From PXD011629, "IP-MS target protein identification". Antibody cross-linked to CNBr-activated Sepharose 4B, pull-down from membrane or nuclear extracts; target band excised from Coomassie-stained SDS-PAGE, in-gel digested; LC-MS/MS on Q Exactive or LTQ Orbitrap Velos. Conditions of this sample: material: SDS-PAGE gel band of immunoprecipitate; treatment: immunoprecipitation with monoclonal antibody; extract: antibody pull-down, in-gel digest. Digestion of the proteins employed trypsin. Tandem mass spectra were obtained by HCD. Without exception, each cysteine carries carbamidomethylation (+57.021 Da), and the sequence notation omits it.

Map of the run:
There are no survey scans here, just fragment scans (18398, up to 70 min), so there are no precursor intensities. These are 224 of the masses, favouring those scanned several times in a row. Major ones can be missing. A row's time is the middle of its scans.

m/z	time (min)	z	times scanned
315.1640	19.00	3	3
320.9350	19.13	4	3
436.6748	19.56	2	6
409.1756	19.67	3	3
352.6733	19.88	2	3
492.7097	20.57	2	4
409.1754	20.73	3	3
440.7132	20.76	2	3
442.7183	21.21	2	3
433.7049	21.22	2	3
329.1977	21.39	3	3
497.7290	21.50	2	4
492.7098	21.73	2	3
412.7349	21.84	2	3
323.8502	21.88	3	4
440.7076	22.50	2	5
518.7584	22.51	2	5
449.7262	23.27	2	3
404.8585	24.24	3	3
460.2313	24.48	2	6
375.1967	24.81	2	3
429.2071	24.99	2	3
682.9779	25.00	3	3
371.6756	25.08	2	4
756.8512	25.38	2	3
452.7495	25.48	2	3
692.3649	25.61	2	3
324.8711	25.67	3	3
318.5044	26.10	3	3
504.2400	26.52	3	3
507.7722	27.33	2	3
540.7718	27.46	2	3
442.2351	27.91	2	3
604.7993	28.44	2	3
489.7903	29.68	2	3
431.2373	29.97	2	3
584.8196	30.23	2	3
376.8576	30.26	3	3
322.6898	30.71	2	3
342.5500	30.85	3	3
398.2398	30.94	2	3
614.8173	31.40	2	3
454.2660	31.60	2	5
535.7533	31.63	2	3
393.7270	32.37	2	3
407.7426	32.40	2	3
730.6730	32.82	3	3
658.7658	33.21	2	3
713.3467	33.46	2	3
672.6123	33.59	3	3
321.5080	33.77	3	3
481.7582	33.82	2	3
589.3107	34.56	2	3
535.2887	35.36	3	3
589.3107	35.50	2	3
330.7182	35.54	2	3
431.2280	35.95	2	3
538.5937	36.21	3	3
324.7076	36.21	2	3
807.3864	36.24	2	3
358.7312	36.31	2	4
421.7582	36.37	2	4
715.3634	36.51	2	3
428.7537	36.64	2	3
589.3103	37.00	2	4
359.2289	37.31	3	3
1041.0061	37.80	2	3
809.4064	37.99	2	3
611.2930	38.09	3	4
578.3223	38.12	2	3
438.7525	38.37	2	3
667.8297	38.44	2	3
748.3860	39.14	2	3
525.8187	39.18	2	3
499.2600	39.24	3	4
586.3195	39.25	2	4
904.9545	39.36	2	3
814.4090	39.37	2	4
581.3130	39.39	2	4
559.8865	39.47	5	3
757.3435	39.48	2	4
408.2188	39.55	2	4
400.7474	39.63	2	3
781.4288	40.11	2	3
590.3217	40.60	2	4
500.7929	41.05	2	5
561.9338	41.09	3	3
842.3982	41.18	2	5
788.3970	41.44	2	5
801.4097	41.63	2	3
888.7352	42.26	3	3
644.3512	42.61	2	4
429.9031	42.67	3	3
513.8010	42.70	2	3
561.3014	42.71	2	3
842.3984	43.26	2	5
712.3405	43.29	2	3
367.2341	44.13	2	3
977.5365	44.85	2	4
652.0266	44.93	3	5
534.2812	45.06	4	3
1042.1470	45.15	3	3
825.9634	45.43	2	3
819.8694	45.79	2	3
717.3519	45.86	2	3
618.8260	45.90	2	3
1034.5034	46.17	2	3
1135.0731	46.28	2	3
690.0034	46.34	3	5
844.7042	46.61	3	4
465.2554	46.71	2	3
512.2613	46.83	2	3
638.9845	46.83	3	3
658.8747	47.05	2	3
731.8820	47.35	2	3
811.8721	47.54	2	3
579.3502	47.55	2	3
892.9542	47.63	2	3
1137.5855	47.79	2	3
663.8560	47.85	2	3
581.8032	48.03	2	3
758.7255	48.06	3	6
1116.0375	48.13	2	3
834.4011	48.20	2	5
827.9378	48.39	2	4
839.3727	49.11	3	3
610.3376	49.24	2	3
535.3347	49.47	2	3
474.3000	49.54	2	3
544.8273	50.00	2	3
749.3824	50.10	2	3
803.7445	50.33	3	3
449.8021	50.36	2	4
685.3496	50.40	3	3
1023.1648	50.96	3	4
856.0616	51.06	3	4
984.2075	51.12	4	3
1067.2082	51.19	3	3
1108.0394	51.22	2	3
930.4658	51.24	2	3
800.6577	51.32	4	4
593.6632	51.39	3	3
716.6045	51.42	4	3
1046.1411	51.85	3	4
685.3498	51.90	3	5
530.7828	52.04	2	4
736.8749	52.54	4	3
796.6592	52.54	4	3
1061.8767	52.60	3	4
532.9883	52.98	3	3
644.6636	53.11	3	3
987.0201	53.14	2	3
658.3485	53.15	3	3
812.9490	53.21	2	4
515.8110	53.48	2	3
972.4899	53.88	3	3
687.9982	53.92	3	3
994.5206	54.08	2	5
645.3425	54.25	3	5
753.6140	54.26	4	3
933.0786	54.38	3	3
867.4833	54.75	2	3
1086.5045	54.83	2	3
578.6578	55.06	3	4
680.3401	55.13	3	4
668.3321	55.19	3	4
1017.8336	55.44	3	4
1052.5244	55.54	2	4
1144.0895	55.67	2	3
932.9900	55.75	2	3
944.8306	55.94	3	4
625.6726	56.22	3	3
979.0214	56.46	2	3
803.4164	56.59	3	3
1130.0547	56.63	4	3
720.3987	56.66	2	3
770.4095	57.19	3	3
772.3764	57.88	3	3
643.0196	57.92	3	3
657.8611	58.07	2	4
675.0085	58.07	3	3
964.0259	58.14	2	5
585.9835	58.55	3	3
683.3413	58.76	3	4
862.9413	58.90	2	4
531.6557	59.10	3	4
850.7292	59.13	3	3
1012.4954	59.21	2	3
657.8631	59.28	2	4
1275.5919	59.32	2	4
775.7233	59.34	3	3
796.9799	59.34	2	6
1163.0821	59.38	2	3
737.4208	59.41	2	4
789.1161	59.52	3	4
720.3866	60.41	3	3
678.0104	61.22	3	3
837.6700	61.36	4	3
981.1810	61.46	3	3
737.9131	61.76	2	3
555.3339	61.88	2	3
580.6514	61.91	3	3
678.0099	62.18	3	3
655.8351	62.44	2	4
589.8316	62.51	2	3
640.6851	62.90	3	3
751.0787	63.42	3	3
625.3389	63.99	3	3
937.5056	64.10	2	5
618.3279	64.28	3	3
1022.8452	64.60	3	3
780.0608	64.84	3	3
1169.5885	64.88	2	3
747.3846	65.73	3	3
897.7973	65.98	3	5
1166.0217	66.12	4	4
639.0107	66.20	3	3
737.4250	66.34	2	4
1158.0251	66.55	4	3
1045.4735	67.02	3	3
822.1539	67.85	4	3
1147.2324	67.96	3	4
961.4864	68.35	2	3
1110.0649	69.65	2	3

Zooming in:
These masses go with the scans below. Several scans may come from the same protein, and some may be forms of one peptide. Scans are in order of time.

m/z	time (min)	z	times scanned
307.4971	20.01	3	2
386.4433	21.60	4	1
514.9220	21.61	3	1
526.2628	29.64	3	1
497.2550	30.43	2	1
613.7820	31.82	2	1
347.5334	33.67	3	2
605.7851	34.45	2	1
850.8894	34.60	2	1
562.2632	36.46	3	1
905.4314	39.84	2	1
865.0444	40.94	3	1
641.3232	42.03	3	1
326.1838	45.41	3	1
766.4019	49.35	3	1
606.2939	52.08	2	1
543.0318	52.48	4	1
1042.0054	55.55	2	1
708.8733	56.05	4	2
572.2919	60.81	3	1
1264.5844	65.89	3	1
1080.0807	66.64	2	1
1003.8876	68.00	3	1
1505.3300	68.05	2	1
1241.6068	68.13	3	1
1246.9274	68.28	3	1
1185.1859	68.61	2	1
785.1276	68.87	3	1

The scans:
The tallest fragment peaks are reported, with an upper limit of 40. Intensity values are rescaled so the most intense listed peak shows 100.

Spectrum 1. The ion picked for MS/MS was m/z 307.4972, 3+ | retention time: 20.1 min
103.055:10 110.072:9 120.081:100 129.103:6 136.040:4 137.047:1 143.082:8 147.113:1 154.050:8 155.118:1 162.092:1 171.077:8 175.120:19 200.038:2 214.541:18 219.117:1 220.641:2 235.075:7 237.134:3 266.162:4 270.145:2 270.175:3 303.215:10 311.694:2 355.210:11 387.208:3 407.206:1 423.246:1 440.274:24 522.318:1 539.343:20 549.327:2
Assignments:
175.120  y1
303.215  y2
440.274  y3
220.641  y3++
539.343  y4
270.175  y4++
387.208  y6++
423.246  y3-NH3
522.318  y4-NH3
355.210  y6-CH4SO++
235.075  int. SM(+15.99)
237.134  int. VH
266.162  int. HK
110.072  imm. H
120.081  imm. F
Peptide call: FSM(+15.99)VHKR [99%]
From: BOS complex subunit NCLN (NCLN, Q969V3, Homo sapiens)

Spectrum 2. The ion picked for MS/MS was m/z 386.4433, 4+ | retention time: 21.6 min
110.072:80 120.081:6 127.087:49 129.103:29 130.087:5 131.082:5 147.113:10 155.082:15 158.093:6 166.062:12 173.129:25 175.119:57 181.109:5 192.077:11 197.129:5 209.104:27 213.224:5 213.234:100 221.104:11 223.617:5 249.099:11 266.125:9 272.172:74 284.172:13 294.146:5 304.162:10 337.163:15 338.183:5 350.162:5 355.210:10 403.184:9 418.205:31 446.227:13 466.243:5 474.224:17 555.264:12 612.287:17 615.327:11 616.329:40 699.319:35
Assignments:
175.119  y1
418.205  y3
555.264  y4
612.287  y5
699.319  y6
350.162  y6++
209.104  b2
337.163  b3
474.224  b4
466.243  b9++
158.093  y1-NH3
181.109  a2
446.227  a4
403.184  int. HQH
110.072  imm. H
Peptide call: AHQHVASLSGHQDR [99%]
From: Cannabinoid receptor 2 (CNR2, P34972, Homo sapiens)

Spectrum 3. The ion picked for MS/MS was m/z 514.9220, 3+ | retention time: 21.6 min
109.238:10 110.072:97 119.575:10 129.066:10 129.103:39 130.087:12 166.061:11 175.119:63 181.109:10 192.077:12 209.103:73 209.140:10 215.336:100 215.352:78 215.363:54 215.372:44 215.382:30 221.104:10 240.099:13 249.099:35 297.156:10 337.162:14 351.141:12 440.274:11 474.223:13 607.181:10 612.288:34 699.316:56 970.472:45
Same neutral mass as scan 2, in a different charge state and at about the same time. Recurring here: that scan's b2, b3, b4, y1, y5 and y6.
Assignments:
175.119  y1
612.288  y5
699.316  y6
970.472  y9
209.103  b2
337.162  b3
474.223  b4
181.109  a2
110.072  imm. H
Peptide call: AHQHVASLSGHQDR [99%]
From: Cannabinoid receptor 2 (CNR2, P34972, Homo sapiens)

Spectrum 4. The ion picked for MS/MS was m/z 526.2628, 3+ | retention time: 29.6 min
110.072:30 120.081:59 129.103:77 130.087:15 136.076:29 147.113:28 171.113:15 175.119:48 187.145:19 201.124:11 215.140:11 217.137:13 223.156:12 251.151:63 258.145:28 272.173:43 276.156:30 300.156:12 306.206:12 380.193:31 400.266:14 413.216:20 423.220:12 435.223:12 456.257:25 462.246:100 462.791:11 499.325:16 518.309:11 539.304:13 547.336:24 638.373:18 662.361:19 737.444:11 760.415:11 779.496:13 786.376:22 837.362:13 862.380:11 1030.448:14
Assignments:
175.119  y1
272.173  y2
400.266  y3
547.336  y4
662.361  y5
456.257  b4
786.376  b7
1030.448  b9
120.081  imm. F
Peptide call: ARLDQSDEDFKPR [99%]
From: Chondroitin sulfate glucuronyltransferase (CHPF2, Q9P2E5, Homo sapiens)

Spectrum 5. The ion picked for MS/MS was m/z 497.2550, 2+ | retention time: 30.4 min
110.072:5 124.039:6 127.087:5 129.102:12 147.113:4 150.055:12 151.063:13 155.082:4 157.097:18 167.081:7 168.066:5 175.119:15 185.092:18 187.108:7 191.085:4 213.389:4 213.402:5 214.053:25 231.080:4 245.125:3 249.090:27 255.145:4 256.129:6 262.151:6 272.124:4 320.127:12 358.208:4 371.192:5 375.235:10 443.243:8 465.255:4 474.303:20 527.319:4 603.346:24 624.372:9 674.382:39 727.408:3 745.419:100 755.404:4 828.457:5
Assignments:
175.119  y1
262.151  y2
375.235  y3
474.303  y4
603.346  y5
674.382  y6
745.419  y7
249.090  b2
320.127  b3
245.125  y2-NH3
358.208  y3-NH3
727.408  y7-H2O
828.457  y8-CH4SO
185.092  b2-CH4SO
231.080  b2-H2O
256.129  b3-CH4SO
465.255  precursor-CH4SO++
272.124  int. AAE
371.192  int. AAEV
Peptide call: TM(+15.99)AAEVLSR [99%]
From: BOS complex subunit NCLN (NCLN, Q969V3, Homo sapiens)

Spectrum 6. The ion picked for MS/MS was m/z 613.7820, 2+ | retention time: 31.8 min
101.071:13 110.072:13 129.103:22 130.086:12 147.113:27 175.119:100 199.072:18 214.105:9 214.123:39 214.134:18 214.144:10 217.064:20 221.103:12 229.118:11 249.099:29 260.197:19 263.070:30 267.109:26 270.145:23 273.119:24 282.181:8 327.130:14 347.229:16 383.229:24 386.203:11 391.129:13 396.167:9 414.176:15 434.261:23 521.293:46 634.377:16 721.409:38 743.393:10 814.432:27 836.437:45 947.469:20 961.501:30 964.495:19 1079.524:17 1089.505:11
Assignments:
147.113  y1
260.197  y2
347.229  y3
434.261  y4
521.293  y5
634.377  y6
721.409  y7
836.437  y8
964.495  y9
1079.524  y10
263.070  b2
391.129  b3
129.103  y1-H2O
130.086  y1-NH3
947.469  y9-NH3
199.072  b2-CH4SO
327.130  b3-CH4SO
101.071  imm. Q
Peptide call: M(+15.99)DQDSLSSSLK [99%]
From: Squalene synthase (FDFT1, P37268, Homo sapiens)

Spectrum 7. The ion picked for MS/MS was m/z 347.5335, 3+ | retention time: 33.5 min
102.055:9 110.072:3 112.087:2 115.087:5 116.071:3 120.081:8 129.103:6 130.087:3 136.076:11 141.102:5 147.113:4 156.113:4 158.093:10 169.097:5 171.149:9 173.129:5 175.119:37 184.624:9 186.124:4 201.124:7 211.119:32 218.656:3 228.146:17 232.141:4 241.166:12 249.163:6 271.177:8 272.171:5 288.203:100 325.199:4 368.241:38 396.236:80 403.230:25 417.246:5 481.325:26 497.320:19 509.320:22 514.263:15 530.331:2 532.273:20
Assignments:
147.113  y1
403.230  y3
532.273  y4
396.236  b3
509.320  b4
129.103  y1-H2O
130.087  y1-NH3
514.263  y4-H2O
368.241  a3
481.325  a4
102.055  imm. E
112.087  imm. R-NH3
Peptide call: (-17.03)-QKRIEQQK [35%]; else (-17.03)-QKRLEQQK [35%]; else anything else [30%]
From: Mitogen-activated protein kinase kinase kinase kinase 4 (MAP4K4, O95819, Homo sapiens), if the peptide is right

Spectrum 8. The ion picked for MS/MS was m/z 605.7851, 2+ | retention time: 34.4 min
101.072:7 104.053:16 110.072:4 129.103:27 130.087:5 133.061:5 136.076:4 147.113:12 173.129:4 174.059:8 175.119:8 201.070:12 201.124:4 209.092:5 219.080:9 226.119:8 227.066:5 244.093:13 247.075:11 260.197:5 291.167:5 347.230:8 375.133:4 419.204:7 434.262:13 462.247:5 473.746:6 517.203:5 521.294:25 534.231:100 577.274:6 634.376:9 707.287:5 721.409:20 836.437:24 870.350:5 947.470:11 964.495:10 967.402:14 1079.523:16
Against scan 6, the neutral mass is about 15.99 Da lighter. Shared peaks include that scan's y3, y4, y5, y6, y7, y8, y9 and y10. Shifted by that mass: scan 6's b2 to 247.075, b3 to 375.133.
Assignments:
147.113  y1
260.197  y2
347.230  y3
434.262  y4
521.294  y5
634.376  y6
721.409  y7
836.437  y8
964.495  y9
1079.523  y10
247.075  b2
375.133  b3
129.103  y1-H2O
130.087  y1-NH3
947.470  y9-NH3
473.746  y9-H2O++
219.080  a2
173.129  int. SL-CO
201.124  int. SL
244.093  int. DQ
101.072  imm. Q
104.053  imm. M
Peptide call: MDQDSLSSSLK [99%]
From: Squalene synthase (FDFT1, P37268, Homo sapiens)

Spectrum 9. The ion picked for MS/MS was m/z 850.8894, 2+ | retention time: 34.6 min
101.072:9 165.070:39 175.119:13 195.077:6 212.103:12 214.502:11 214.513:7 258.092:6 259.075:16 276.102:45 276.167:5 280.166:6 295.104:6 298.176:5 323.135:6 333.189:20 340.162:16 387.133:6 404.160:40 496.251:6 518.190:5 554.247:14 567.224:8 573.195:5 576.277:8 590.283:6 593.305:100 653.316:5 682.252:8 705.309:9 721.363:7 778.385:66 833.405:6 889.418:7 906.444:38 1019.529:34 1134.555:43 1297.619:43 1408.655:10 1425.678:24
Assignments:
175.119  y1
276.167  y2
333.189  y3
496.251  y4
593.305  y5
721.363  y6
778.385  y7
906.444  y8
1019.529  y9
1134.555  y10
1297.619  y11
1425.678  y12
276.102  b2
404.160  b3
567.224  b4
682.252  b5
576.277  y5-NH3
889.418  y8-NH3
1408.655  y12-NH3
212.103  b2-CH4SO
258.092  b2-H2O
259.075  b2-NH3
340.162  b3-CH4SO
387.133  b3-NH3
101.072  imm. Q
Peptide call: M(+15.99)QQYDLQGQPYGTR [99%]
From: BOS complex subunit NCLN (NCLN, Q969V3, Homo sapiens)

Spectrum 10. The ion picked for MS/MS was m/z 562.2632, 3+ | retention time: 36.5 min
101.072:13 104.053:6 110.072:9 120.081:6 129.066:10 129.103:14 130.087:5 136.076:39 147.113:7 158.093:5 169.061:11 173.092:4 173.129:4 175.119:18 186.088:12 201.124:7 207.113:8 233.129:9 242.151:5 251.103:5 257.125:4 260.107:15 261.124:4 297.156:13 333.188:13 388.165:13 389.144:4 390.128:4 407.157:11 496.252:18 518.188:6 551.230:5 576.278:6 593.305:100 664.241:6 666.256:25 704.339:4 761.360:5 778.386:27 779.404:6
Compared with scan 9, the neutral mass is about 16.00 Da lighter. The peaks in common include scan 9's y1, y3, y4, y5 and y7. Moved by the same mass: scan 9's b2 to 260.107, b3 to 388.165, b4 to 551.230, b5 to 666.256.
Assignments:
175.119  y1
333.188  y3
496.252  y4
593.305  y5
297.156  y5++
778.386  y7
260.107  b2
388.165  b3
551.230  b4
666.256  b5
158.093  y1-NH3
576.278  y5-NH3
704.339  y6-NH3
761.360  y7-NH3
186.088  int. QG
233.129  int. PY-CO
242.151  int. LQ
257.125  int. QQ
261.124  int. PY
407.157  int. QYD
101.072  imm. Q
104.053  imm. M
136.076  imm. Y
Peptide call: MQQYDLQGQPYGTR [99%]
From: BOS complex subunit NCLN (NCLN, Q969V3, Homo sapiens)

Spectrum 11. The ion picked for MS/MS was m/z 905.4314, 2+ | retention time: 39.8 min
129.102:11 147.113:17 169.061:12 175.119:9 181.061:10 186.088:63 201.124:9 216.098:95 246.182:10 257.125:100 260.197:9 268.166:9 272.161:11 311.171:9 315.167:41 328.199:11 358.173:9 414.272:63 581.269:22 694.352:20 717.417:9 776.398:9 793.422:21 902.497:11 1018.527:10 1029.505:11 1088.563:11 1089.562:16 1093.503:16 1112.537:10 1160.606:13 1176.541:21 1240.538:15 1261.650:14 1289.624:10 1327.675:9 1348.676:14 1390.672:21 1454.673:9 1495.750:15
Assignments:
147.113  y1
246.182  y2
414.272  y4
776.398  y7
1093.503  y10
1240.538  y11
1454.673  y13
186.088  b2
257.125  b3
129.102  y1-H2O
1029.505  y10-CH4SO
1176.541  y11-CH4SO
1289.624  y12-CH4SO
1390.672  y13-CH4SO
169.061  b2-NH3
268.166  int. PAV
272.161  int. AVT
Peptide call: GQAVTLM(+15.99)MDATNM(+15.99)PAVK [90%]; else GQAVTLM(+15.99)M(+15.99)DATNMPAVK [5%]
From: Squalene synthase (FDFT1, P37268, Homo sapiens)
Probably mixed in: SQVFSTAADGQTQVEIK, 2+, precursor 904.95. Ions: b2 216.098, y2 260.197, b3 315.167, y6 717.417, y8 902.497, y10 1088.563

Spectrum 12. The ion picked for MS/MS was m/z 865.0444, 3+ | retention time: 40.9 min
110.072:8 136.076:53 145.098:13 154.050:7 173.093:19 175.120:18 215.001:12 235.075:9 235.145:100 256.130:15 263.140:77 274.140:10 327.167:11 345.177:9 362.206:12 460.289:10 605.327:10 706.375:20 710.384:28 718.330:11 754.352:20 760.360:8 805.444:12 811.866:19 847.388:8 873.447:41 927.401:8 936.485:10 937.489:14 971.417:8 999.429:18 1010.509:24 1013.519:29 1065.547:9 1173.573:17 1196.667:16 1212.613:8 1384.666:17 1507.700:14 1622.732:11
Assignments:
175.120  y1
460.289  y4
710.384  y6
873.447  y7
1010.509  y8
1173.573  y9
1507.700  y13
754.352  y13++
1622.732  y14
811.866  y14++
847.388  y15++
927.401  y16++
999.429  y18++
263.140  b2
362.206  b3
235.145  a2
235.075  int. SM(+15.99)
110.072  imm. H
136.076  imm. Y
Peptide call: YVVSM(+15.99)GSCAN(+0.98)GGGYYHYSYSVVR [99%]
From: NADH dehydrogenase [ubiquinone] iron-sulfur protein 7, mitochondrial (NDUFS7, O75251, Homo sapiens)

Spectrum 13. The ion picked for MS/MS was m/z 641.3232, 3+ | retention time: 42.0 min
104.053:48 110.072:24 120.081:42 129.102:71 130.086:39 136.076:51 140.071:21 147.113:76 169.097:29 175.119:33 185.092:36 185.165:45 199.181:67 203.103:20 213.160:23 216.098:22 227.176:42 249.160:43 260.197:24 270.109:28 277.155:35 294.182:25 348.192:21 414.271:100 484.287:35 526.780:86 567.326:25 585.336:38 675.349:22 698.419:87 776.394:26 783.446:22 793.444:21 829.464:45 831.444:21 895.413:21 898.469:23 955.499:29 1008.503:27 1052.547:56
Relative to scan 11, this peptide measures about 112.10 Da heavier. Shared peaks include scan 11's y1, y4 and y7.
Assignments:
147.113  y1
414.271  y4
675.349  y6
776.394  y7
484.287  b5
585.336  b6
698.419  b7
829.464  b8
129.102  y1-H2O
130.086  y1-NH3
898.469  y9-CH4SO
169.097  b2-NH3
567.326  b6-H2O
104.053  imm. M
Peptide call: KGQAVTLMMDATNM(+15.99)PAVK [85%]; else KGQAVTLMM(+15.99)DATNMPAVK [5%]
From: Squalene synthase (FDFT1, P37268, Homo sapiens)

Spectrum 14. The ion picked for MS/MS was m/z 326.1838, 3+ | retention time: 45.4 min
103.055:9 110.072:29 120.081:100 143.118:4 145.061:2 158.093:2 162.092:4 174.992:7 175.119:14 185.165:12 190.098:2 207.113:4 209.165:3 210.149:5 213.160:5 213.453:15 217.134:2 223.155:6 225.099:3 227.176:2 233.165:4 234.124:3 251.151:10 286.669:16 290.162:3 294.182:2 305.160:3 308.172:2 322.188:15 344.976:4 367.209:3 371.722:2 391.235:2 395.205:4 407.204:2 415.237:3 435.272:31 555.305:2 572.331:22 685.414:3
Assignments:
175.119  y1
322.188  y2
435.272  y3
572.331  y4
286.669  y4++
685.414  y5
371.722  y6++
415.237  y7++
158.093  y1-NH3
305.160  y2-NH3
555.305  y4-NH3
207.113  a2
145.061  int. SG
223.155  int. LH-CO
251.151  int. LH
308.172  int. GLH
395.205  int. SGLH
110.072  imm. H
120.081  imm. F
Peptide call: FSGLHLFR [99%]
From: Chondroitin sulfate glucuronyltransferase (CHPF2, Q9P2E5, Homo sapiens)

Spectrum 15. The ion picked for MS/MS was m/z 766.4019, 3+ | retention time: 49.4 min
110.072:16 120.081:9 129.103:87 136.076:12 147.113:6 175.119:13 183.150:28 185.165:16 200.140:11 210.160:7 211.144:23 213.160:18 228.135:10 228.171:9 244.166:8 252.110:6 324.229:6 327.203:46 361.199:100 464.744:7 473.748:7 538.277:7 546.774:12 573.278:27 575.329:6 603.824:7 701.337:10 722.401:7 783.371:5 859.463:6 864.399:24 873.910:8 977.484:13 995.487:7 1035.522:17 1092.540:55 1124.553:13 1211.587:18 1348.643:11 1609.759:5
Assignments:
175.119  y1
361.199  y2
573.278  y4
701.337  y5
864.399  y6
977.484  y7
1124.553  y8
1211.587  y9
1348.643  y10
1609.759  y12
873.910  y13++
1035.522  y16++
228.171  b2
210.160  b2-H2O
211.144  b2-NH3
252.110  int. HN
324.229  int. PLL
575.329  int. PLLHN
722.401  int. PLLHNF
110.072  imm. H
120.081  imm. F
136.076  imm. Y
Peptide call: KVPLLHNFHSFLYQPDWR [99%]
From: Squalene synthase (FDFT1, P37268, Homo sapiens)

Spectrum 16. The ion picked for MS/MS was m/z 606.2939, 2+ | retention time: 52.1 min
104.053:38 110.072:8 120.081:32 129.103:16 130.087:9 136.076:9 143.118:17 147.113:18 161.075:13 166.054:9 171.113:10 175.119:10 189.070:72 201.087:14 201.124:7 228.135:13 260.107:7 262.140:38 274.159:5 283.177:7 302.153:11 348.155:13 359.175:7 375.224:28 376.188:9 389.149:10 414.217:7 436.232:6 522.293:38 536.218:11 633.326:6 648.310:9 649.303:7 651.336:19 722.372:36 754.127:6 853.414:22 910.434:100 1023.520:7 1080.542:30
Assignments:
147.113  y1
262.140  y2
375.224  y3
522.293  y4
651.336  y5
722.372  y6
853.414  y7
910.434  y8
1023.520  y9
1080.542  y10
189.070  b2
302.153  b3
359.175  b4
129.103  y1-H2O
130.087  y1-NH3
633.326  y5-H2O
161.075  a2
274.159  a3
143.118  int. GI-CO
171.113  int. GI
201.087  int. AE
228.135  int. GIG
260.107  int. GMA
348.155  int. AEF
376.188  int. FLD
389.149  int. GMAE
104.053  imm. M
120.081  imm. F
Peptide call: MGIGMAEFLDK [99%]
From: Squalene synthase (FDFT1, P37268, Homo sapiens)

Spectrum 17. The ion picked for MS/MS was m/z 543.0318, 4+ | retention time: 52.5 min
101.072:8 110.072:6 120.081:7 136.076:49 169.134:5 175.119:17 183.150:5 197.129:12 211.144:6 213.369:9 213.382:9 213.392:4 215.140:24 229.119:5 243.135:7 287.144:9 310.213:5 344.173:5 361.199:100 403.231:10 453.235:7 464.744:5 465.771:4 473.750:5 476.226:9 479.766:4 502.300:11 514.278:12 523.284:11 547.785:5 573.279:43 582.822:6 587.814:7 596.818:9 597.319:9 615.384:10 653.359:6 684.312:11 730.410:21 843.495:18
Against scan 15, this peptide measures about 128.09 Da lighter. The peaks in common include that scan's y1, y2 and y4.
Assignments:
175.119  y1
361.199  y2
476.226  y3
573.279  y4
287.144  y4++
197.129  b2
310.213  b3
479.766  b8++
523.284  b9++
596.818  b10++
653.359  b11++
344.173  y2-NH3
684.312  y5-NH3
514.278  b9-H2O++
587.814  b10-H2O++
169.134  a2
183.150  int. PL-CO
211.144  int. PL
101.072  imm. Q
110.072  imm. H
120.081  imm. F
136.076  imm. Y
597.319  b10++ isotope
Peptide call: VPLLHNFHSFLYQPDWR [99%]
From: Squalene synthase (FDFT1, P37268, Homo sapiens)
Probably mixed in: EIIDLVLDR, 2+, precursor 543.31. Ions: b2 243.135, y3 403.231, y4 502.300, y5 615.384, y6 730.410, y7 843.495

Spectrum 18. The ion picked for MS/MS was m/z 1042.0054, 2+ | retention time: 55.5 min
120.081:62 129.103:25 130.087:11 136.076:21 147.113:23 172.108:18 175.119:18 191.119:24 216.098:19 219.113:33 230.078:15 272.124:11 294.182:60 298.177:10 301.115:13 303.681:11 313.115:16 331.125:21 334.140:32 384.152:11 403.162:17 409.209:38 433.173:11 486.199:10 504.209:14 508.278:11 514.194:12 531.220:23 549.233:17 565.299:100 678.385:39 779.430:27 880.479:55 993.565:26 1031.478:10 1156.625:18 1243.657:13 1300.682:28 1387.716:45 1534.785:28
Assignments:
147.113  y1
294.182  y2
409.209  y3
508.278  y4
565.299  y5
678.385  y6
779.430  y7
880.479  y8
993.565  y9
1156.625  y10
1243.657  y11
1300.682  y12
1387.716  y13
1534.785  y14
219.113  b2
334.140  b3
549.233  b5
129.103  y1-H2O
130.087  y1-NH3
531.220  b5-H2O
191.119  a2
216.098  int. NT
230.078  int. DN
272.124  int. GVD
301.115  int. ADN
313.115  int. DNT-H2O
331.125  int. DNT
120.081  imm. F
136.076  imm. Y
Peptide call: FADNTFSGSYITTIGVDFK [99%]
From: Ras-related protein Rab-35 (RAB35, Q15286, Homo sapiens)

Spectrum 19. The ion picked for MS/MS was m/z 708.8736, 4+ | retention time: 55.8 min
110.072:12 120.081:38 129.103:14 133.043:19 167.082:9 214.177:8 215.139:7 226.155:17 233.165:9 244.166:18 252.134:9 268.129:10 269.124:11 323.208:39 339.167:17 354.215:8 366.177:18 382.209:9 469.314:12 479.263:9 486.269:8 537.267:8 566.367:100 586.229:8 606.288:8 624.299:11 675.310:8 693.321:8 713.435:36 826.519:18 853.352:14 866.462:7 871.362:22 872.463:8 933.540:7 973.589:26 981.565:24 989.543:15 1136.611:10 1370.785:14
Assignments: none
Peptide call: unassigned

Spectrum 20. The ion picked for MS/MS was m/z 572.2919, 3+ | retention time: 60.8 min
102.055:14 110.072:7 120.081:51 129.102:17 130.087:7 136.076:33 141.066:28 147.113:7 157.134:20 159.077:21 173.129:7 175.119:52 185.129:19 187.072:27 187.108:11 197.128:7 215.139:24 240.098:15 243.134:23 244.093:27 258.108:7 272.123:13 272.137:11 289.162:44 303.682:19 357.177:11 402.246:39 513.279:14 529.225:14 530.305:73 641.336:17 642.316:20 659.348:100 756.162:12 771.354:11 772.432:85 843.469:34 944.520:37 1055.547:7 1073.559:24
Assignments:
175.119  y1
289.162  y2
402.246  y3
530.305  y4
659.348  y5
772.432  y6
843.469  y7
944.520  y8
1073.559  y9
187.072  b2
529.225  b6
642.316  b7
771.354  b8
272.137  y2-NH3
513.279  y4-NH3
641.336  y5-H2O
1055.547  y9-H2O
159.077  a2
157.134  int. AL-CO
185.129  int. AL
215.139  int. LE-CO
240.098  int. EQ-H2O
243.134  int. LE
244.093  int. GDA
258.108  int. EQ
272.123  int. DVG
357.177  int. GDAL
102.055  imm. E
Peptide call: ADVGDALETALEQLNR [99%]
From: Chondroitin sulfate glucuronyltransferase (CHPF2, Q9P2E5, Homo sapiens)

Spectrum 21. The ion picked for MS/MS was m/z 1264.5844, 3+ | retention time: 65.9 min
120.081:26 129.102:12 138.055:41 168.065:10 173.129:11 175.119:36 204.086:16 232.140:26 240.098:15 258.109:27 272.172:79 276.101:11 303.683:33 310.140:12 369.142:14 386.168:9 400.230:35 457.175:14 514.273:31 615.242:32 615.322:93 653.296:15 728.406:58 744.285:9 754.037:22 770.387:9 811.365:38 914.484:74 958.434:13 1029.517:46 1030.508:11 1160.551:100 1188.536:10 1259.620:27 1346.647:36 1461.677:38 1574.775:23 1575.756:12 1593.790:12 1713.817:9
Assignments:
175.119  y1
272.172  y2
400.230  y3
514.273  y4
615.322  y5
728.406  y6
914.484  y7
1029.517  y8
1160.551  y9
1259.620  y10
1346.647  y11
1461.677  y12
1574.775  y13
615.242  b6
811.365  b8
958.434  b9
240.098  int. EQ-H2O
258.109  int. EQ
276.101  int. QM(+15.99)
310.140  int. PPD
386.168  int. QQE
457.175  int. PPDM(+15.99)
653.296  int. PPDM(+15.99)PV
120.081  imm. F
Peptide call: GTPPDM(+15.99)PVFTEQM(+15.99)QIQQEQLDSVMDWLTNQPR [99%]
From: BOS complex subunit NCLN (NCLN, Q969V3, Homo sapiens)

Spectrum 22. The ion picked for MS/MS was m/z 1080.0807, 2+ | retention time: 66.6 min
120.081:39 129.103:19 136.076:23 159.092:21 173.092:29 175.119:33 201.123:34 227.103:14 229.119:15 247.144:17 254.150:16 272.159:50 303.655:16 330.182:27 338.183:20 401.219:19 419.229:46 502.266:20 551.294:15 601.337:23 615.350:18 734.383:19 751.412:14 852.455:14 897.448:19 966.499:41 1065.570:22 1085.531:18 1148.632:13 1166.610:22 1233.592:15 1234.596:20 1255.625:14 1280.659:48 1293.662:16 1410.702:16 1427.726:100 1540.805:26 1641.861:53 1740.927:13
Assignments:
175.119  y1
338.183  y2
551.294  y4
751.412  y6
852.455  y7
966.499  y8
1065.570  y9
1166.610  y10
1280.659  y11
1427.726  y12
1540.805  y13
1641.861  y14
1740.927  y15
173.092  b2
272.159  b3
419.229  b4
734.383  y6-NH3
1410.702  y12-NH3
254.150  b3-H2O
401.219  b4-H2O
601.337  b6-H2O
201.123  int. VT
247.144  int. VF
120.081  imm. F
136.076  imm. Y
Peptide call: TAVFVTIFNTVNTSLNVYR [99%]
From: Complex I assembly factor TIMMDC1, mitochondrial (TIMMDC1, Q9NPL8, Homo sapiens)

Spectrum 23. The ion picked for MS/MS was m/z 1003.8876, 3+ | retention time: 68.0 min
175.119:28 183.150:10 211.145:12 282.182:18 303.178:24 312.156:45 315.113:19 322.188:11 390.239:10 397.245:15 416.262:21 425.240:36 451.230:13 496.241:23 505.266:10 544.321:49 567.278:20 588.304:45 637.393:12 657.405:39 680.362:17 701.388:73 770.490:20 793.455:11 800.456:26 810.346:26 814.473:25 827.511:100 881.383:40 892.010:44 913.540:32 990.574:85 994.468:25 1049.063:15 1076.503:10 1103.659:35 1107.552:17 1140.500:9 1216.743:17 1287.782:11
Assignments:
175.119  y1
303.178  y2
416.262  y3
544.321  y4
657.405  y5
770.490  y6
827.511  y7
990.574  y8
1103.659  y9
1216.743  y10
1287.782  y11
892.010  y16++
1049.063  y19++
637.393  b6
800.456  b7
913.540  b8
183.150  int. IP-CO
211.145  int. IP
312.156  int. PVD
315.113  int. PGC
390.239  int. IYI
425.240  int. PVDI
496.241  int. PPTAE
505.266  int. DIYI
567.278  int. PPTAEA
588.304  int. PVDIY
701.388  int. PVDIYI
Peptide call: IVPVDIYIPGCPPTAEALLYGILQLQR [99%]
From: NADH dehydrogenase [ubiquinone] iron-sulfur protein 7, mitochondrial (NDUFS7, O75251, Homo sapiens)

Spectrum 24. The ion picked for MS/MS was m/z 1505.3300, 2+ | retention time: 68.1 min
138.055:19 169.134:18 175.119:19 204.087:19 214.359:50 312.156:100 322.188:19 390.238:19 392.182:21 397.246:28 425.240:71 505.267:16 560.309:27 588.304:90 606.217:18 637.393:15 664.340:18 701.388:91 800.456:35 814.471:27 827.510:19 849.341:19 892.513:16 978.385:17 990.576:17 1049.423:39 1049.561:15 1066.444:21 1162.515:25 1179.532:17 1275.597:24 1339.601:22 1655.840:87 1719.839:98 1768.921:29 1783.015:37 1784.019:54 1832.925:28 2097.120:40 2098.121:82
The same neutral mass as scan 23, at another charge and at about the same time. Shared peaks include that scan's b6, b7, y1, y7 and y8.
Assignments:
175.119  y1
827.510  y7
990.576  y8
1783.015  y16
2097.120  y19
637.393  b6
800.456  b7
1784.019  y16 isotope
2098.121  y19 isotope
Peptide call: IVPVDIYIPGCPPTAEALLYGILQLQR [90%]
From: NADH dehydrogenase [ubiquinone] iron-sulfur protein 7, mitochondrial (NDUFS7, O75251, Homo sapiens)

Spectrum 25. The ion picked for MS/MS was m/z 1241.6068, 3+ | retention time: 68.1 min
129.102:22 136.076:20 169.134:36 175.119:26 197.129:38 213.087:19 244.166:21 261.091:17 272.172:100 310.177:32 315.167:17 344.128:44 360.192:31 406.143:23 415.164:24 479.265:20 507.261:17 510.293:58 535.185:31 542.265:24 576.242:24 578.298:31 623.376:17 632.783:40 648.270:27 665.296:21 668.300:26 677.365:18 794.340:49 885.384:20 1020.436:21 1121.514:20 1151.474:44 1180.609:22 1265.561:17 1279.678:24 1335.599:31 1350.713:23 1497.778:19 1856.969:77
Assignments:
310.177  y2
510.293  y4
623.376  y5
1180.609  y10
1279.678  y11
1350.713  y12
1497.778  y13
1856.969  y16
665.296  b5
794.340  b6
1020.436  b8
1151.474  b9
1335.599  b11
129.102  y1-H2O
406.143  b3-NH3
535.185  b4-NH3
648.270  b5-NH3
169.134  int. VP-CO
197.129  int. VP
261.091  int. EM
360.192  int. PVY
507.261  int. PVYF
542.265  int. PEMLA
578.298  int. PVYFA
677.365  int. PVYFAV
136.076  imm. Y
Peptide call: QFM(+15.99)EIEPEMLAMETAVPVYFAVEDEALLSIYK [90%]
From: BOS complex subunit NCLN (NCLN, Q969V3, Homo sapiens)

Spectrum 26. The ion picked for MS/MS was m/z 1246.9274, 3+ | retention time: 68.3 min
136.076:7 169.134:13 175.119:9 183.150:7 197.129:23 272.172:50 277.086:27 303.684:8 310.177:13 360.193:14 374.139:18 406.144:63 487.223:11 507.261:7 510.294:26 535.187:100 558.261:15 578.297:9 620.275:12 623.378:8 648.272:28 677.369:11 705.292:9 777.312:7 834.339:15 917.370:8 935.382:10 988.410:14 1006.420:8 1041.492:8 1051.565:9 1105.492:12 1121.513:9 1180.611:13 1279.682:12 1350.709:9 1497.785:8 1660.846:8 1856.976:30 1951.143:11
Assignments:
310.177  y2
510.294  y4
623.378  y5
1051.565  y9
1180.611  y10
1279.682  y11
1350.709  y12
1497.785  y13
1660.846  y14
1856.976  y16
303.684  y5-NH3++
406.144  b3-NH3
535.187  b4-NH3
648.272  b5-NH3
777.312  b6-NH3
169.134  int. VP-CO
197.129  int. VP
277.086  int. M(+15.99)E
360.193  int. PVY
374.139  int. PEM(+15.99)
487.223  int. PEM(+15.99)L
507.261  int. PVYF
558.261  int. PEM(+15.99)LA
578.297  int. PVYFA
677.369  int. PVYFAV
136.076  imm. Y
Peptide call: QFM(+15.99)EIEPEM(+15.99)LAMETAVPVYFAVEDEALLSIYK [45%]; else QFM(+15.99)EIEPEMLAM(+15.99)ETAVPVYFAVEDEALLSIYK [40%]
From: BOS complex subunit NCLN (NCLN, Q969V3, Homo sapiens)

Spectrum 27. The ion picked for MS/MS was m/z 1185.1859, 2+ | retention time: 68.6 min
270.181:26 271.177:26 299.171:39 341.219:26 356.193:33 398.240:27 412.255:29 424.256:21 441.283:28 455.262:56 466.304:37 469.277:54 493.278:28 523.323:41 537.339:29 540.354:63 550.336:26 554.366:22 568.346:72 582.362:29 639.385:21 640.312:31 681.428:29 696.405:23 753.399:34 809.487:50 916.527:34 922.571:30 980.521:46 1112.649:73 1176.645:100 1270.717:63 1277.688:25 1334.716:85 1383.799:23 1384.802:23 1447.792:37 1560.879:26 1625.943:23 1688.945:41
Assignments:
493.278  y4
640.312  y5
753.399  y6
980.521  y9
1176.645  y11
1277.688  y12
1334.716  y13
1447.792  y14
1560.879  y15
1688.945  y17
270.181  b3
341.219  b4
398.240  b5
455.262  b6
568.346  b7
681.428  b8
809.487  b10
922.571  b11
916.527  y9-CH4SO
1112.649  y11-CH4SO
1270.717  y13-CH4SO
1383.799  y14-CH4SO
550.336  b7-H2O
540.354  a7
299.171  int. AGGI
424.256  int. PVGGL
537.339  int. PVGGLL
1384.802  y14-CH4SO isotope
Peptide call: GLVAGGIIGALLGTPVGGLLM(+15.99)AFQK [99%]
From: Complex I assembly factor TIMMDC1, mitochondrial (TIMMDC1, Q9NPL8, Homo sapiens)

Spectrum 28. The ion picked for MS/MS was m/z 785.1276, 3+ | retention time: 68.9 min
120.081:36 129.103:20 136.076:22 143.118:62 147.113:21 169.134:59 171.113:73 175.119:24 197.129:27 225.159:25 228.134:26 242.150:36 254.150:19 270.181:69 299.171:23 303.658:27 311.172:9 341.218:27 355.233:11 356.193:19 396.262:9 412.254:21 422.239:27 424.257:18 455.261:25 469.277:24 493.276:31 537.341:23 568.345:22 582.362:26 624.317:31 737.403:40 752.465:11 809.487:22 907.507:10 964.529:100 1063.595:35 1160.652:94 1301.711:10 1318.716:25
Against scan 27, the neutral mass is about 16.00 Da lighter. The peaks in common include scan 27's b3, b4, b6, b7, b10 and y4. Shifted by that mass: that scan's y5 to 624.317, y6 to 737.403, y9 to 964.529, y11 to 1160.652, y13 to 1318.716.
Assignments:
147.113  y1
422.239  y3
493.276  y4
624.317  y5
737.403  y6
907.507  y8
964.529  y9
1063.595  y10
1160.652  y11
1318.716  y13
171.113  b2
270.181  b3
341.218  b4
455.261  b6
568.345  b7
809.487  b10
129.103  y1-H2O
143.118  a2
169.134  int. PV-CO
197.129  int. PV
228.134  int. VAG
242.150  int. IGA
254.150  int. PVG
299.171  int. AGGI
311.172  int. PVGG
355.233  int. IIGA
424.257  int. PVGGL
537.341  int. PVGGLL
120.081  imm. F
Peptide call: GLVAGGIIGALLGTPVGGLLMAFQK [99%]
From: Complex I assembly factor TIMMDC1, mitochondrial (TIMMDC1, Q9NPL8, Homo sapiens)

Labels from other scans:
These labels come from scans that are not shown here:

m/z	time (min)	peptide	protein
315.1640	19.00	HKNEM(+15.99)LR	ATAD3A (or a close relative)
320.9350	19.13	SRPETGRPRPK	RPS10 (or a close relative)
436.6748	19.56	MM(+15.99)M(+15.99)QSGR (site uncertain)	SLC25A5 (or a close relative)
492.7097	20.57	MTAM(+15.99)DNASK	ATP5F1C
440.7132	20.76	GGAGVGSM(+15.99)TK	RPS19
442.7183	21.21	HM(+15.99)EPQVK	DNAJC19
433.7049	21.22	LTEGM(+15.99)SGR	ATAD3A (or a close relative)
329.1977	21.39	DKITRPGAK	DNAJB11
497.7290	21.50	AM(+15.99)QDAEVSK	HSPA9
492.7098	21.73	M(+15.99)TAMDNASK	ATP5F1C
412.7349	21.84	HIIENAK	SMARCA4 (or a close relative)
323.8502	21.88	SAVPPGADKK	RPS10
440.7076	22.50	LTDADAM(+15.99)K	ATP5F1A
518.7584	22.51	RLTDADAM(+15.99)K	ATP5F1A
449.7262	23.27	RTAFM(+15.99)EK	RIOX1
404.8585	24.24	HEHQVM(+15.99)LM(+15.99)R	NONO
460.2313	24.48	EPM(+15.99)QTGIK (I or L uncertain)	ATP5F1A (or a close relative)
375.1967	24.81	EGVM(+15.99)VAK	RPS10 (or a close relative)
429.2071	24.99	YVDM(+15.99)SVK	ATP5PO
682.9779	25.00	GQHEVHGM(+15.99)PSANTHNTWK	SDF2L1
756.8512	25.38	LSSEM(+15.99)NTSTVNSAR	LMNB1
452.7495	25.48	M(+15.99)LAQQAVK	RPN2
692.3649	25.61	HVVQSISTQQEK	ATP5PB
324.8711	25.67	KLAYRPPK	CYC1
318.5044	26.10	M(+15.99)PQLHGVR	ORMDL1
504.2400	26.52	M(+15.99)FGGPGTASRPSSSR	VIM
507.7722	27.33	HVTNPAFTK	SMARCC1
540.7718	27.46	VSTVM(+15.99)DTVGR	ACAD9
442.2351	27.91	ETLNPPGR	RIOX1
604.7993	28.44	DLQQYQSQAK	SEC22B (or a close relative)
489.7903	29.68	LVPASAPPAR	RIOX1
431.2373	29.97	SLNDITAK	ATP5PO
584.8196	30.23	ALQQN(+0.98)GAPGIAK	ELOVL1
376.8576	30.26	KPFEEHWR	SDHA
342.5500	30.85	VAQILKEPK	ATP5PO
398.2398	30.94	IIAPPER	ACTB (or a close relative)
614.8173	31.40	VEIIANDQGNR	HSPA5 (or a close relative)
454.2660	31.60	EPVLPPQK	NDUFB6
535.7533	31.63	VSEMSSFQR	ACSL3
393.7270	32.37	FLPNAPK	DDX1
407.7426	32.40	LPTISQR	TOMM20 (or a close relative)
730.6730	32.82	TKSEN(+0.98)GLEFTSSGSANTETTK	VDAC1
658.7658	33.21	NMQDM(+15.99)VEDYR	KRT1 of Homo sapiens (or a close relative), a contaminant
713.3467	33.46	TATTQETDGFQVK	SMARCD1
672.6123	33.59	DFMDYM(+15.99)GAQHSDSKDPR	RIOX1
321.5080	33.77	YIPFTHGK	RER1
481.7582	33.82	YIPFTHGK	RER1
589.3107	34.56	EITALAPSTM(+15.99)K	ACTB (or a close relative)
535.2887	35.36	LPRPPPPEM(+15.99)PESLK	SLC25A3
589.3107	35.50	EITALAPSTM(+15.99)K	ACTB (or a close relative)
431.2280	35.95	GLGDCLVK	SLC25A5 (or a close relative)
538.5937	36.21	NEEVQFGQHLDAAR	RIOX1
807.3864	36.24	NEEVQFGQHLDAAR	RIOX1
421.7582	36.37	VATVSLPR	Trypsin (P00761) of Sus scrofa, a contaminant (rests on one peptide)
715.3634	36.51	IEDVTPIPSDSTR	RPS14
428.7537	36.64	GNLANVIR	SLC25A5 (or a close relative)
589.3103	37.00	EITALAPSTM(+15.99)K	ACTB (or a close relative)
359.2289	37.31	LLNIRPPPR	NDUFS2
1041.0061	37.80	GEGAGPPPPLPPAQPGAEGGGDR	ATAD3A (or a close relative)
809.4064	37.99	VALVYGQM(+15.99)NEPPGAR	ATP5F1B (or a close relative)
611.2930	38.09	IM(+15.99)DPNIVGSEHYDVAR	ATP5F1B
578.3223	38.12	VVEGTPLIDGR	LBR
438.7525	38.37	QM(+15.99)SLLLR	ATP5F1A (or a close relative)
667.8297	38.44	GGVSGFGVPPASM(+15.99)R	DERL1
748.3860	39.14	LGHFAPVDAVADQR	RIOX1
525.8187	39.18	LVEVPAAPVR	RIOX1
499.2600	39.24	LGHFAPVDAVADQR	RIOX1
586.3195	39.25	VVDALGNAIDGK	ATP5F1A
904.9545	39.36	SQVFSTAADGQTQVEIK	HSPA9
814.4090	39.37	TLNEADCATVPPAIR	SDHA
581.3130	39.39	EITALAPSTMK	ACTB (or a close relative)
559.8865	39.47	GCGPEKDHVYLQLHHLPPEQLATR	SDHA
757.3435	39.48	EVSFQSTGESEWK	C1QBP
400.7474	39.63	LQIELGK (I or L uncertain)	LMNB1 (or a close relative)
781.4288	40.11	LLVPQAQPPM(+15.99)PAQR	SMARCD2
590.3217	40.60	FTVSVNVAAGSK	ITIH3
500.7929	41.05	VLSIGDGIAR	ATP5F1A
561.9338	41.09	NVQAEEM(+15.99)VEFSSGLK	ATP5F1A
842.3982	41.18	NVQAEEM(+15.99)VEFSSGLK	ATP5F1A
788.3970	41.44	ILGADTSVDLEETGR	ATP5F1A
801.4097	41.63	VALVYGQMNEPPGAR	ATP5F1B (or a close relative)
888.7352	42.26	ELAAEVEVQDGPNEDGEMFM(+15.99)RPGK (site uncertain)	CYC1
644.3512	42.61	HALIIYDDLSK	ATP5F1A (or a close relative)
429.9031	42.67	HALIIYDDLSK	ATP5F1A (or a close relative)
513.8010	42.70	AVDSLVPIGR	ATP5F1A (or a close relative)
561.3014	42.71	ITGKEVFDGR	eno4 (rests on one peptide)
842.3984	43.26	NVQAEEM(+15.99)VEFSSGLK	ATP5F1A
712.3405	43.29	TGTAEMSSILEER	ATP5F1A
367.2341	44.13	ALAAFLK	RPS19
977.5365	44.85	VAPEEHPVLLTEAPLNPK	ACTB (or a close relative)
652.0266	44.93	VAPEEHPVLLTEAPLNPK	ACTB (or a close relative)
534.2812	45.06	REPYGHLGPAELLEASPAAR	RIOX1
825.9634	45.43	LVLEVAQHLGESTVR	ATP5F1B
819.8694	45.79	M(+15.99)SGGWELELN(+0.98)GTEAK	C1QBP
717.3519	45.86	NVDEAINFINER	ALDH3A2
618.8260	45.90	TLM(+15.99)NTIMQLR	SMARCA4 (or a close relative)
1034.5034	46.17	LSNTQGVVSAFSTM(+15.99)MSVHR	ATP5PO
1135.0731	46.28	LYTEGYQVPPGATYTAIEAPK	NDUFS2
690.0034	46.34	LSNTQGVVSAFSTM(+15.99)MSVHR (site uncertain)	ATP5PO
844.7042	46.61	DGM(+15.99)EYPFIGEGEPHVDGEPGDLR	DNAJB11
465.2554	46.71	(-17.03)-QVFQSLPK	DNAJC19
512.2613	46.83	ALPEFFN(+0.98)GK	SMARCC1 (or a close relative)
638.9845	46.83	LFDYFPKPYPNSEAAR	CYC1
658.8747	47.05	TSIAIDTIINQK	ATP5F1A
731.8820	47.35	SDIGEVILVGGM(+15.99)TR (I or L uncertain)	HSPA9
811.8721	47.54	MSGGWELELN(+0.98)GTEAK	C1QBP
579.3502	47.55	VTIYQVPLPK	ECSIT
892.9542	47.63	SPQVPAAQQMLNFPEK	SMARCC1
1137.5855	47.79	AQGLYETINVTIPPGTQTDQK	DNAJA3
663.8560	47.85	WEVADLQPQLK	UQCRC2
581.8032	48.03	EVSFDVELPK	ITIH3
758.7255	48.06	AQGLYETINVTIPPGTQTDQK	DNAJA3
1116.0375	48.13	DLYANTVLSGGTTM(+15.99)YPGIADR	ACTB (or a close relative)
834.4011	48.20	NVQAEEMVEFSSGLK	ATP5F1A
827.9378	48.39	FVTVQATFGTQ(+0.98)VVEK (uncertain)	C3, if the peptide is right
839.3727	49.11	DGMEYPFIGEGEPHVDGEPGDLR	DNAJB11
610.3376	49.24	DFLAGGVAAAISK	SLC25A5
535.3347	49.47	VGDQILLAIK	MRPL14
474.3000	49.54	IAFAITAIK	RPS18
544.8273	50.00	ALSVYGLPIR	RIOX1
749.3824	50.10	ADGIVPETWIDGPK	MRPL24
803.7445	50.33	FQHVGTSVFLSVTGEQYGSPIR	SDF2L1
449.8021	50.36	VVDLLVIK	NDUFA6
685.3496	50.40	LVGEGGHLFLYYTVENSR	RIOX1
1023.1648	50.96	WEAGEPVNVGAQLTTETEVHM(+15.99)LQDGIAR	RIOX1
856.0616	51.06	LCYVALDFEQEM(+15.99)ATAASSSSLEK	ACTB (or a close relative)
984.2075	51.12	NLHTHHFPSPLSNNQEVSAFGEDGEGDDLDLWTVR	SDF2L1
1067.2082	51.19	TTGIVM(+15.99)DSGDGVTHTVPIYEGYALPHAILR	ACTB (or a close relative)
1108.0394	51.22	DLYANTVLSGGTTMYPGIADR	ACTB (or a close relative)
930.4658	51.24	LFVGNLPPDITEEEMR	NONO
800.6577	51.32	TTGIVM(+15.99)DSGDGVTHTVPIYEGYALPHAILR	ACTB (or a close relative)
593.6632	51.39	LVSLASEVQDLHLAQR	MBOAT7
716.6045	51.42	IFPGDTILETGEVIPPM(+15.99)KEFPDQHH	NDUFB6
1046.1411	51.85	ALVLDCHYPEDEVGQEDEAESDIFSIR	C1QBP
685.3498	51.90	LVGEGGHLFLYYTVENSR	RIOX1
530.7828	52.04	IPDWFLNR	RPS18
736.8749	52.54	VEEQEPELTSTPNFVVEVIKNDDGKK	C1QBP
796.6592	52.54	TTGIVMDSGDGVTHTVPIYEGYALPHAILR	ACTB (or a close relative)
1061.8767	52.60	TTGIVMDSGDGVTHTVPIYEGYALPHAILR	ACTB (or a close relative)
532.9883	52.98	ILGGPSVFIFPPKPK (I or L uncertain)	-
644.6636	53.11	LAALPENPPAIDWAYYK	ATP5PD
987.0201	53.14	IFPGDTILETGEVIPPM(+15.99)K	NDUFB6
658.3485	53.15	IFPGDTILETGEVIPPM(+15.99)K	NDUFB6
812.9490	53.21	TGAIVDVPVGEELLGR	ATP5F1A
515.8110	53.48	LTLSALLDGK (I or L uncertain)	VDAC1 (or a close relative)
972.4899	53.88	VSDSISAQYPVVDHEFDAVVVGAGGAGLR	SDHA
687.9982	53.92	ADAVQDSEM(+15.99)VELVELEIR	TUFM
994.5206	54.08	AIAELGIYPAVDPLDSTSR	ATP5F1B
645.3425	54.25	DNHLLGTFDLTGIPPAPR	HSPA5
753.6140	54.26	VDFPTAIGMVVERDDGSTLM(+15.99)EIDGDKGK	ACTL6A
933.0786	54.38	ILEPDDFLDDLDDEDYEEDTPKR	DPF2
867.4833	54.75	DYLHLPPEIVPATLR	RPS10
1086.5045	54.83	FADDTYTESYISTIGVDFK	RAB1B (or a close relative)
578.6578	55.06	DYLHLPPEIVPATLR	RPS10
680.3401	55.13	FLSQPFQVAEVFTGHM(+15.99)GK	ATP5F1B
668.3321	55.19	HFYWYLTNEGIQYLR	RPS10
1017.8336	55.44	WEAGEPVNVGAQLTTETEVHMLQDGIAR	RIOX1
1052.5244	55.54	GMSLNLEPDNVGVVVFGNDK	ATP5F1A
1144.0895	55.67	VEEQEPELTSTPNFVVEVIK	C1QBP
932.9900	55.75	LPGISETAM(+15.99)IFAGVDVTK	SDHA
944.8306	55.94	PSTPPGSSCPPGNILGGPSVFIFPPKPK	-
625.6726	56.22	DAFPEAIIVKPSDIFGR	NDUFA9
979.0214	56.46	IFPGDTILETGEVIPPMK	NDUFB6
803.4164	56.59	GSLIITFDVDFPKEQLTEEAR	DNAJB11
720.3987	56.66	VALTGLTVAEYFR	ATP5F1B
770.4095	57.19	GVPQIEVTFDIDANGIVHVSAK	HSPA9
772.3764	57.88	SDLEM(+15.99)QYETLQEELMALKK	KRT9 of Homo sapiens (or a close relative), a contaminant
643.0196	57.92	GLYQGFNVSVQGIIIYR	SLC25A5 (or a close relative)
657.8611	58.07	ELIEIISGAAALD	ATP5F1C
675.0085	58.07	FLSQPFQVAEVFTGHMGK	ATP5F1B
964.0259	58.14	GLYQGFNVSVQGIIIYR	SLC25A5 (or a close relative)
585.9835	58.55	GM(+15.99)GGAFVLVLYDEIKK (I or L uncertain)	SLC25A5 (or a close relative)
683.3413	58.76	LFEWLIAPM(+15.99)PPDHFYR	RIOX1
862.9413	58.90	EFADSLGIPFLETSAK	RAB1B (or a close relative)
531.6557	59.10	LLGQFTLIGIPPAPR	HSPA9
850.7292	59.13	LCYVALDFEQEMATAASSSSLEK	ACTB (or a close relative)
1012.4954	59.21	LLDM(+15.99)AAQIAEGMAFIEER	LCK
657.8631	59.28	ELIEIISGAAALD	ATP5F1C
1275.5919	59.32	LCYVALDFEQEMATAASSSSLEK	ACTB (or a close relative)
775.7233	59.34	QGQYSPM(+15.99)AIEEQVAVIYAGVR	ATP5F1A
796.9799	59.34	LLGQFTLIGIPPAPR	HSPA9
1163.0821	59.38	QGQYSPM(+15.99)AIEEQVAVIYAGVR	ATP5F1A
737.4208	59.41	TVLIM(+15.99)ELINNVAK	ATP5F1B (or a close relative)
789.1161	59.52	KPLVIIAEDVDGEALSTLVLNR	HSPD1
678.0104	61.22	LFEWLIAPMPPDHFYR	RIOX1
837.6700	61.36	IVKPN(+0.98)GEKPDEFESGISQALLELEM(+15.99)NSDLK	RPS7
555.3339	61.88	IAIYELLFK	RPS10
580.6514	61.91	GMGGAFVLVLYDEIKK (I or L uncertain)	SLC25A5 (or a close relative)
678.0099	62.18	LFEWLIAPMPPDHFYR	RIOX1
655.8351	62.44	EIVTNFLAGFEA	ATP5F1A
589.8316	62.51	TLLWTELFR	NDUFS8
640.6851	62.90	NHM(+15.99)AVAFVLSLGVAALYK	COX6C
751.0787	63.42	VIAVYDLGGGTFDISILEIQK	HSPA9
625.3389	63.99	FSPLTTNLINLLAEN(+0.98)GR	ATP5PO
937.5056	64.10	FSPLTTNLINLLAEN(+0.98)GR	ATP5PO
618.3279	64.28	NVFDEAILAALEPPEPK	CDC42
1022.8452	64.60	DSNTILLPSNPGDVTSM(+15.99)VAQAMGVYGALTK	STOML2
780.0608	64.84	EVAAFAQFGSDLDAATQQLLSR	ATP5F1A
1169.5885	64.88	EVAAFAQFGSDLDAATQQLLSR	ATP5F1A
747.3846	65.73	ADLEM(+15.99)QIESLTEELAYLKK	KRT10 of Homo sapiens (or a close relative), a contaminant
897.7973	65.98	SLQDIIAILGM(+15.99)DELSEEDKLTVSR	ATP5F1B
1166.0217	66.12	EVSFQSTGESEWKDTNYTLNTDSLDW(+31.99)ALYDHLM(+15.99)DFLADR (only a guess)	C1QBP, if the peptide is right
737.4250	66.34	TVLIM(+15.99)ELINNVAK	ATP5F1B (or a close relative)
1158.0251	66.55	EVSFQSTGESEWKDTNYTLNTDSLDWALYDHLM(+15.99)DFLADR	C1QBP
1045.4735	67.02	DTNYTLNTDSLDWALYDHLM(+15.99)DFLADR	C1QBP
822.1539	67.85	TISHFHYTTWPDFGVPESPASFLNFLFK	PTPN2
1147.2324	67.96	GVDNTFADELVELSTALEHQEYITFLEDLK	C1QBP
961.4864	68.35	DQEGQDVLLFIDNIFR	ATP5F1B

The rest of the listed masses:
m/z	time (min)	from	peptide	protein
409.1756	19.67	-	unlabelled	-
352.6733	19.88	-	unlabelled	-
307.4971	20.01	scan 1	FSM(+15.99)VHKR	NCLN
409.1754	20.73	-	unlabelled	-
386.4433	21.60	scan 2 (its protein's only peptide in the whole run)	AHQHVASLSGHQDR	CNR2 (rests on one peptide)
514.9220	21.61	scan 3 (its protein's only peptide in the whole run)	AHQHVASLSGHQDR	CNR2 (rests on one peptide)
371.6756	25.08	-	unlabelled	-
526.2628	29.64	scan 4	ARLDQSDEDFKPR	CHPF2
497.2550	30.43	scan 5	TM(+15.99)AAEVLSR	NCLN
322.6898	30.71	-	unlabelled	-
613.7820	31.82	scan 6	M(+15.99)DQDSLSSSLK	FDFT1
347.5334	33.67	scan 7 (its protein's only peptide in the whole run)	(-17.03)-QKRIEQQK (only a guess)	MAP4K4, if the peptide is right (rests on one peptide)
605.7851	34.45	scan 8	MDQDSLSSSLK	FDFT1
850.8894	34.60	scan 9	M(+15.99)QQYDLQGQPYGTR	NCLN
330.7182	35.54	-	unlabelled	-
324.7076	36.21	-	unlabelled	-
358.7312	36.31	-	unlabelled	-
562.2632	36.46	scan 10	MQQYDLQGQPYGTR	NCLN
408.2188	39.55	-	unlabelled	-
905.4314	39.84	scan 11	GQAVTLM(+15.99)MDATNM(+15.99)PAVK (site uncertain)	FDFT1
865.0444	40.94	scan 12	YVVSM(+15.99)GSCAN(+0.98)GGGYYHYSYSVVR	NDUFS7
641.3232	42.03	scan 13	KGQAVTLMMDATNM(+15.99)PAVK (site uncertain)	FDFT1
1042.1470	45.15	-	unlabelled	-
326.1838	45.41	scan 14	FSGLHLFR	CHPF2
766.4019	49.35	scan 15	KVPLLHNFHSFLYQPDWR	FDFT1
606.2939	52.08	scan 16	MGIGMAEFLDK	FDFT1
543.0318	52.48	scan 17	VPLLHNFHSFLYQPDWR	FDFT1
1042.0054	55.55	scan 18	FADNTFSGSYITTIGVDFK	RAB35
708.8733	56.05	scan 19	unlabelled	-
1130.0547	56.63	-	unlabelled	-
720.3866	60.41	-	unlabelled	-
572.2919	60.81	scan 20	ADVGDALETALEQLNR	CHPF2
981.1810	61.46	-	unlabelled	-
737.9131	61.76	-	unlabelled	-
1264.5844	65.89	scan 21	GTPPDM(+15.99)PVFTEQM(+15.99)QIQQEQLDSVMDWLTNQPR	NCLN
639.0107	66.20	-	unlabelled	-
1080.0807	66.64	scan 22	TAVFVTIFNTVNTSLNVYR	TIMMDC1
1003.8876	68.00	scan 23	IVPVDIYIPGCPPTAEALLYGILQLQR	NDUFS7
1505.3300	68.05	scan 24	IVPVDIYIPGCPPTAEALLYGILQLQR	NDUFS7
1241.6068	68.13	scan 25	QFM(+15.99)EIEPEMLAMETAVPVYFAVEDEALLSIYK	NCLN
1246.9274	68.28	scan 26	QFM(+15.99)EIEPEM(+15.99)LAMETAVPVYFAVEDEALLSIYK (site uncertain)	NCLN
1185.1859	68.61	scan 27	GLVAGGIIGALLGTPVGGLLM(+15.99)AFQK	TIMMDC1
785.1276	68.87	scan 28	GLVAGGIIGALLGTPVGGLLMAFQK	TIMMDC1
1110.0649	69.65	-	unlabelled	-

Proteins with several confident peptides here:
- Scans 1, 5, 9, 10, 21, 25 and 26: 5 peptides of BOS complex subunit NCLN (NCLN, Q969V3, Homo sapiens). These scans cover residues 51-64, 74-82, 126-157, 354-360 and 433-464 of its 563 residues.
- Scans 4, 14 and 20: 3 peptides of Chondroitin sulfate glucuronyltransferase (CHPF2, Q9P2E5, Homo sapiens). These scans cover residues 59-71, 401-416 and 711-718 of its 772 residues.
- Scans 6, 8, 11, 13, 15, 16 and 17: 6 peptides of Squalene synthase (FDFT1, P37268, Homo sapiens). These scans cover residues 31-41, 93-110, 150-160 and 318-335 of its 417 residues.
- Scans 12, 23 and 24: 2 peptides of NADH dehydrogenase [ubiquinone] iron-sulfur protein 7, mitochondrial (NDUFS7, O75251, Homo sapiens). These scans cover residues 146-168 and 173-199 of its 213 residues.
- Scans 22, 27 and 28: 2 peptides of Complex I assembly factor TIMMDC1, mitochondrial (TIMMDC1, Q9NPL8, Homo sapiens). These scans cover residues 142-160 and 187-211 of its 285 residues.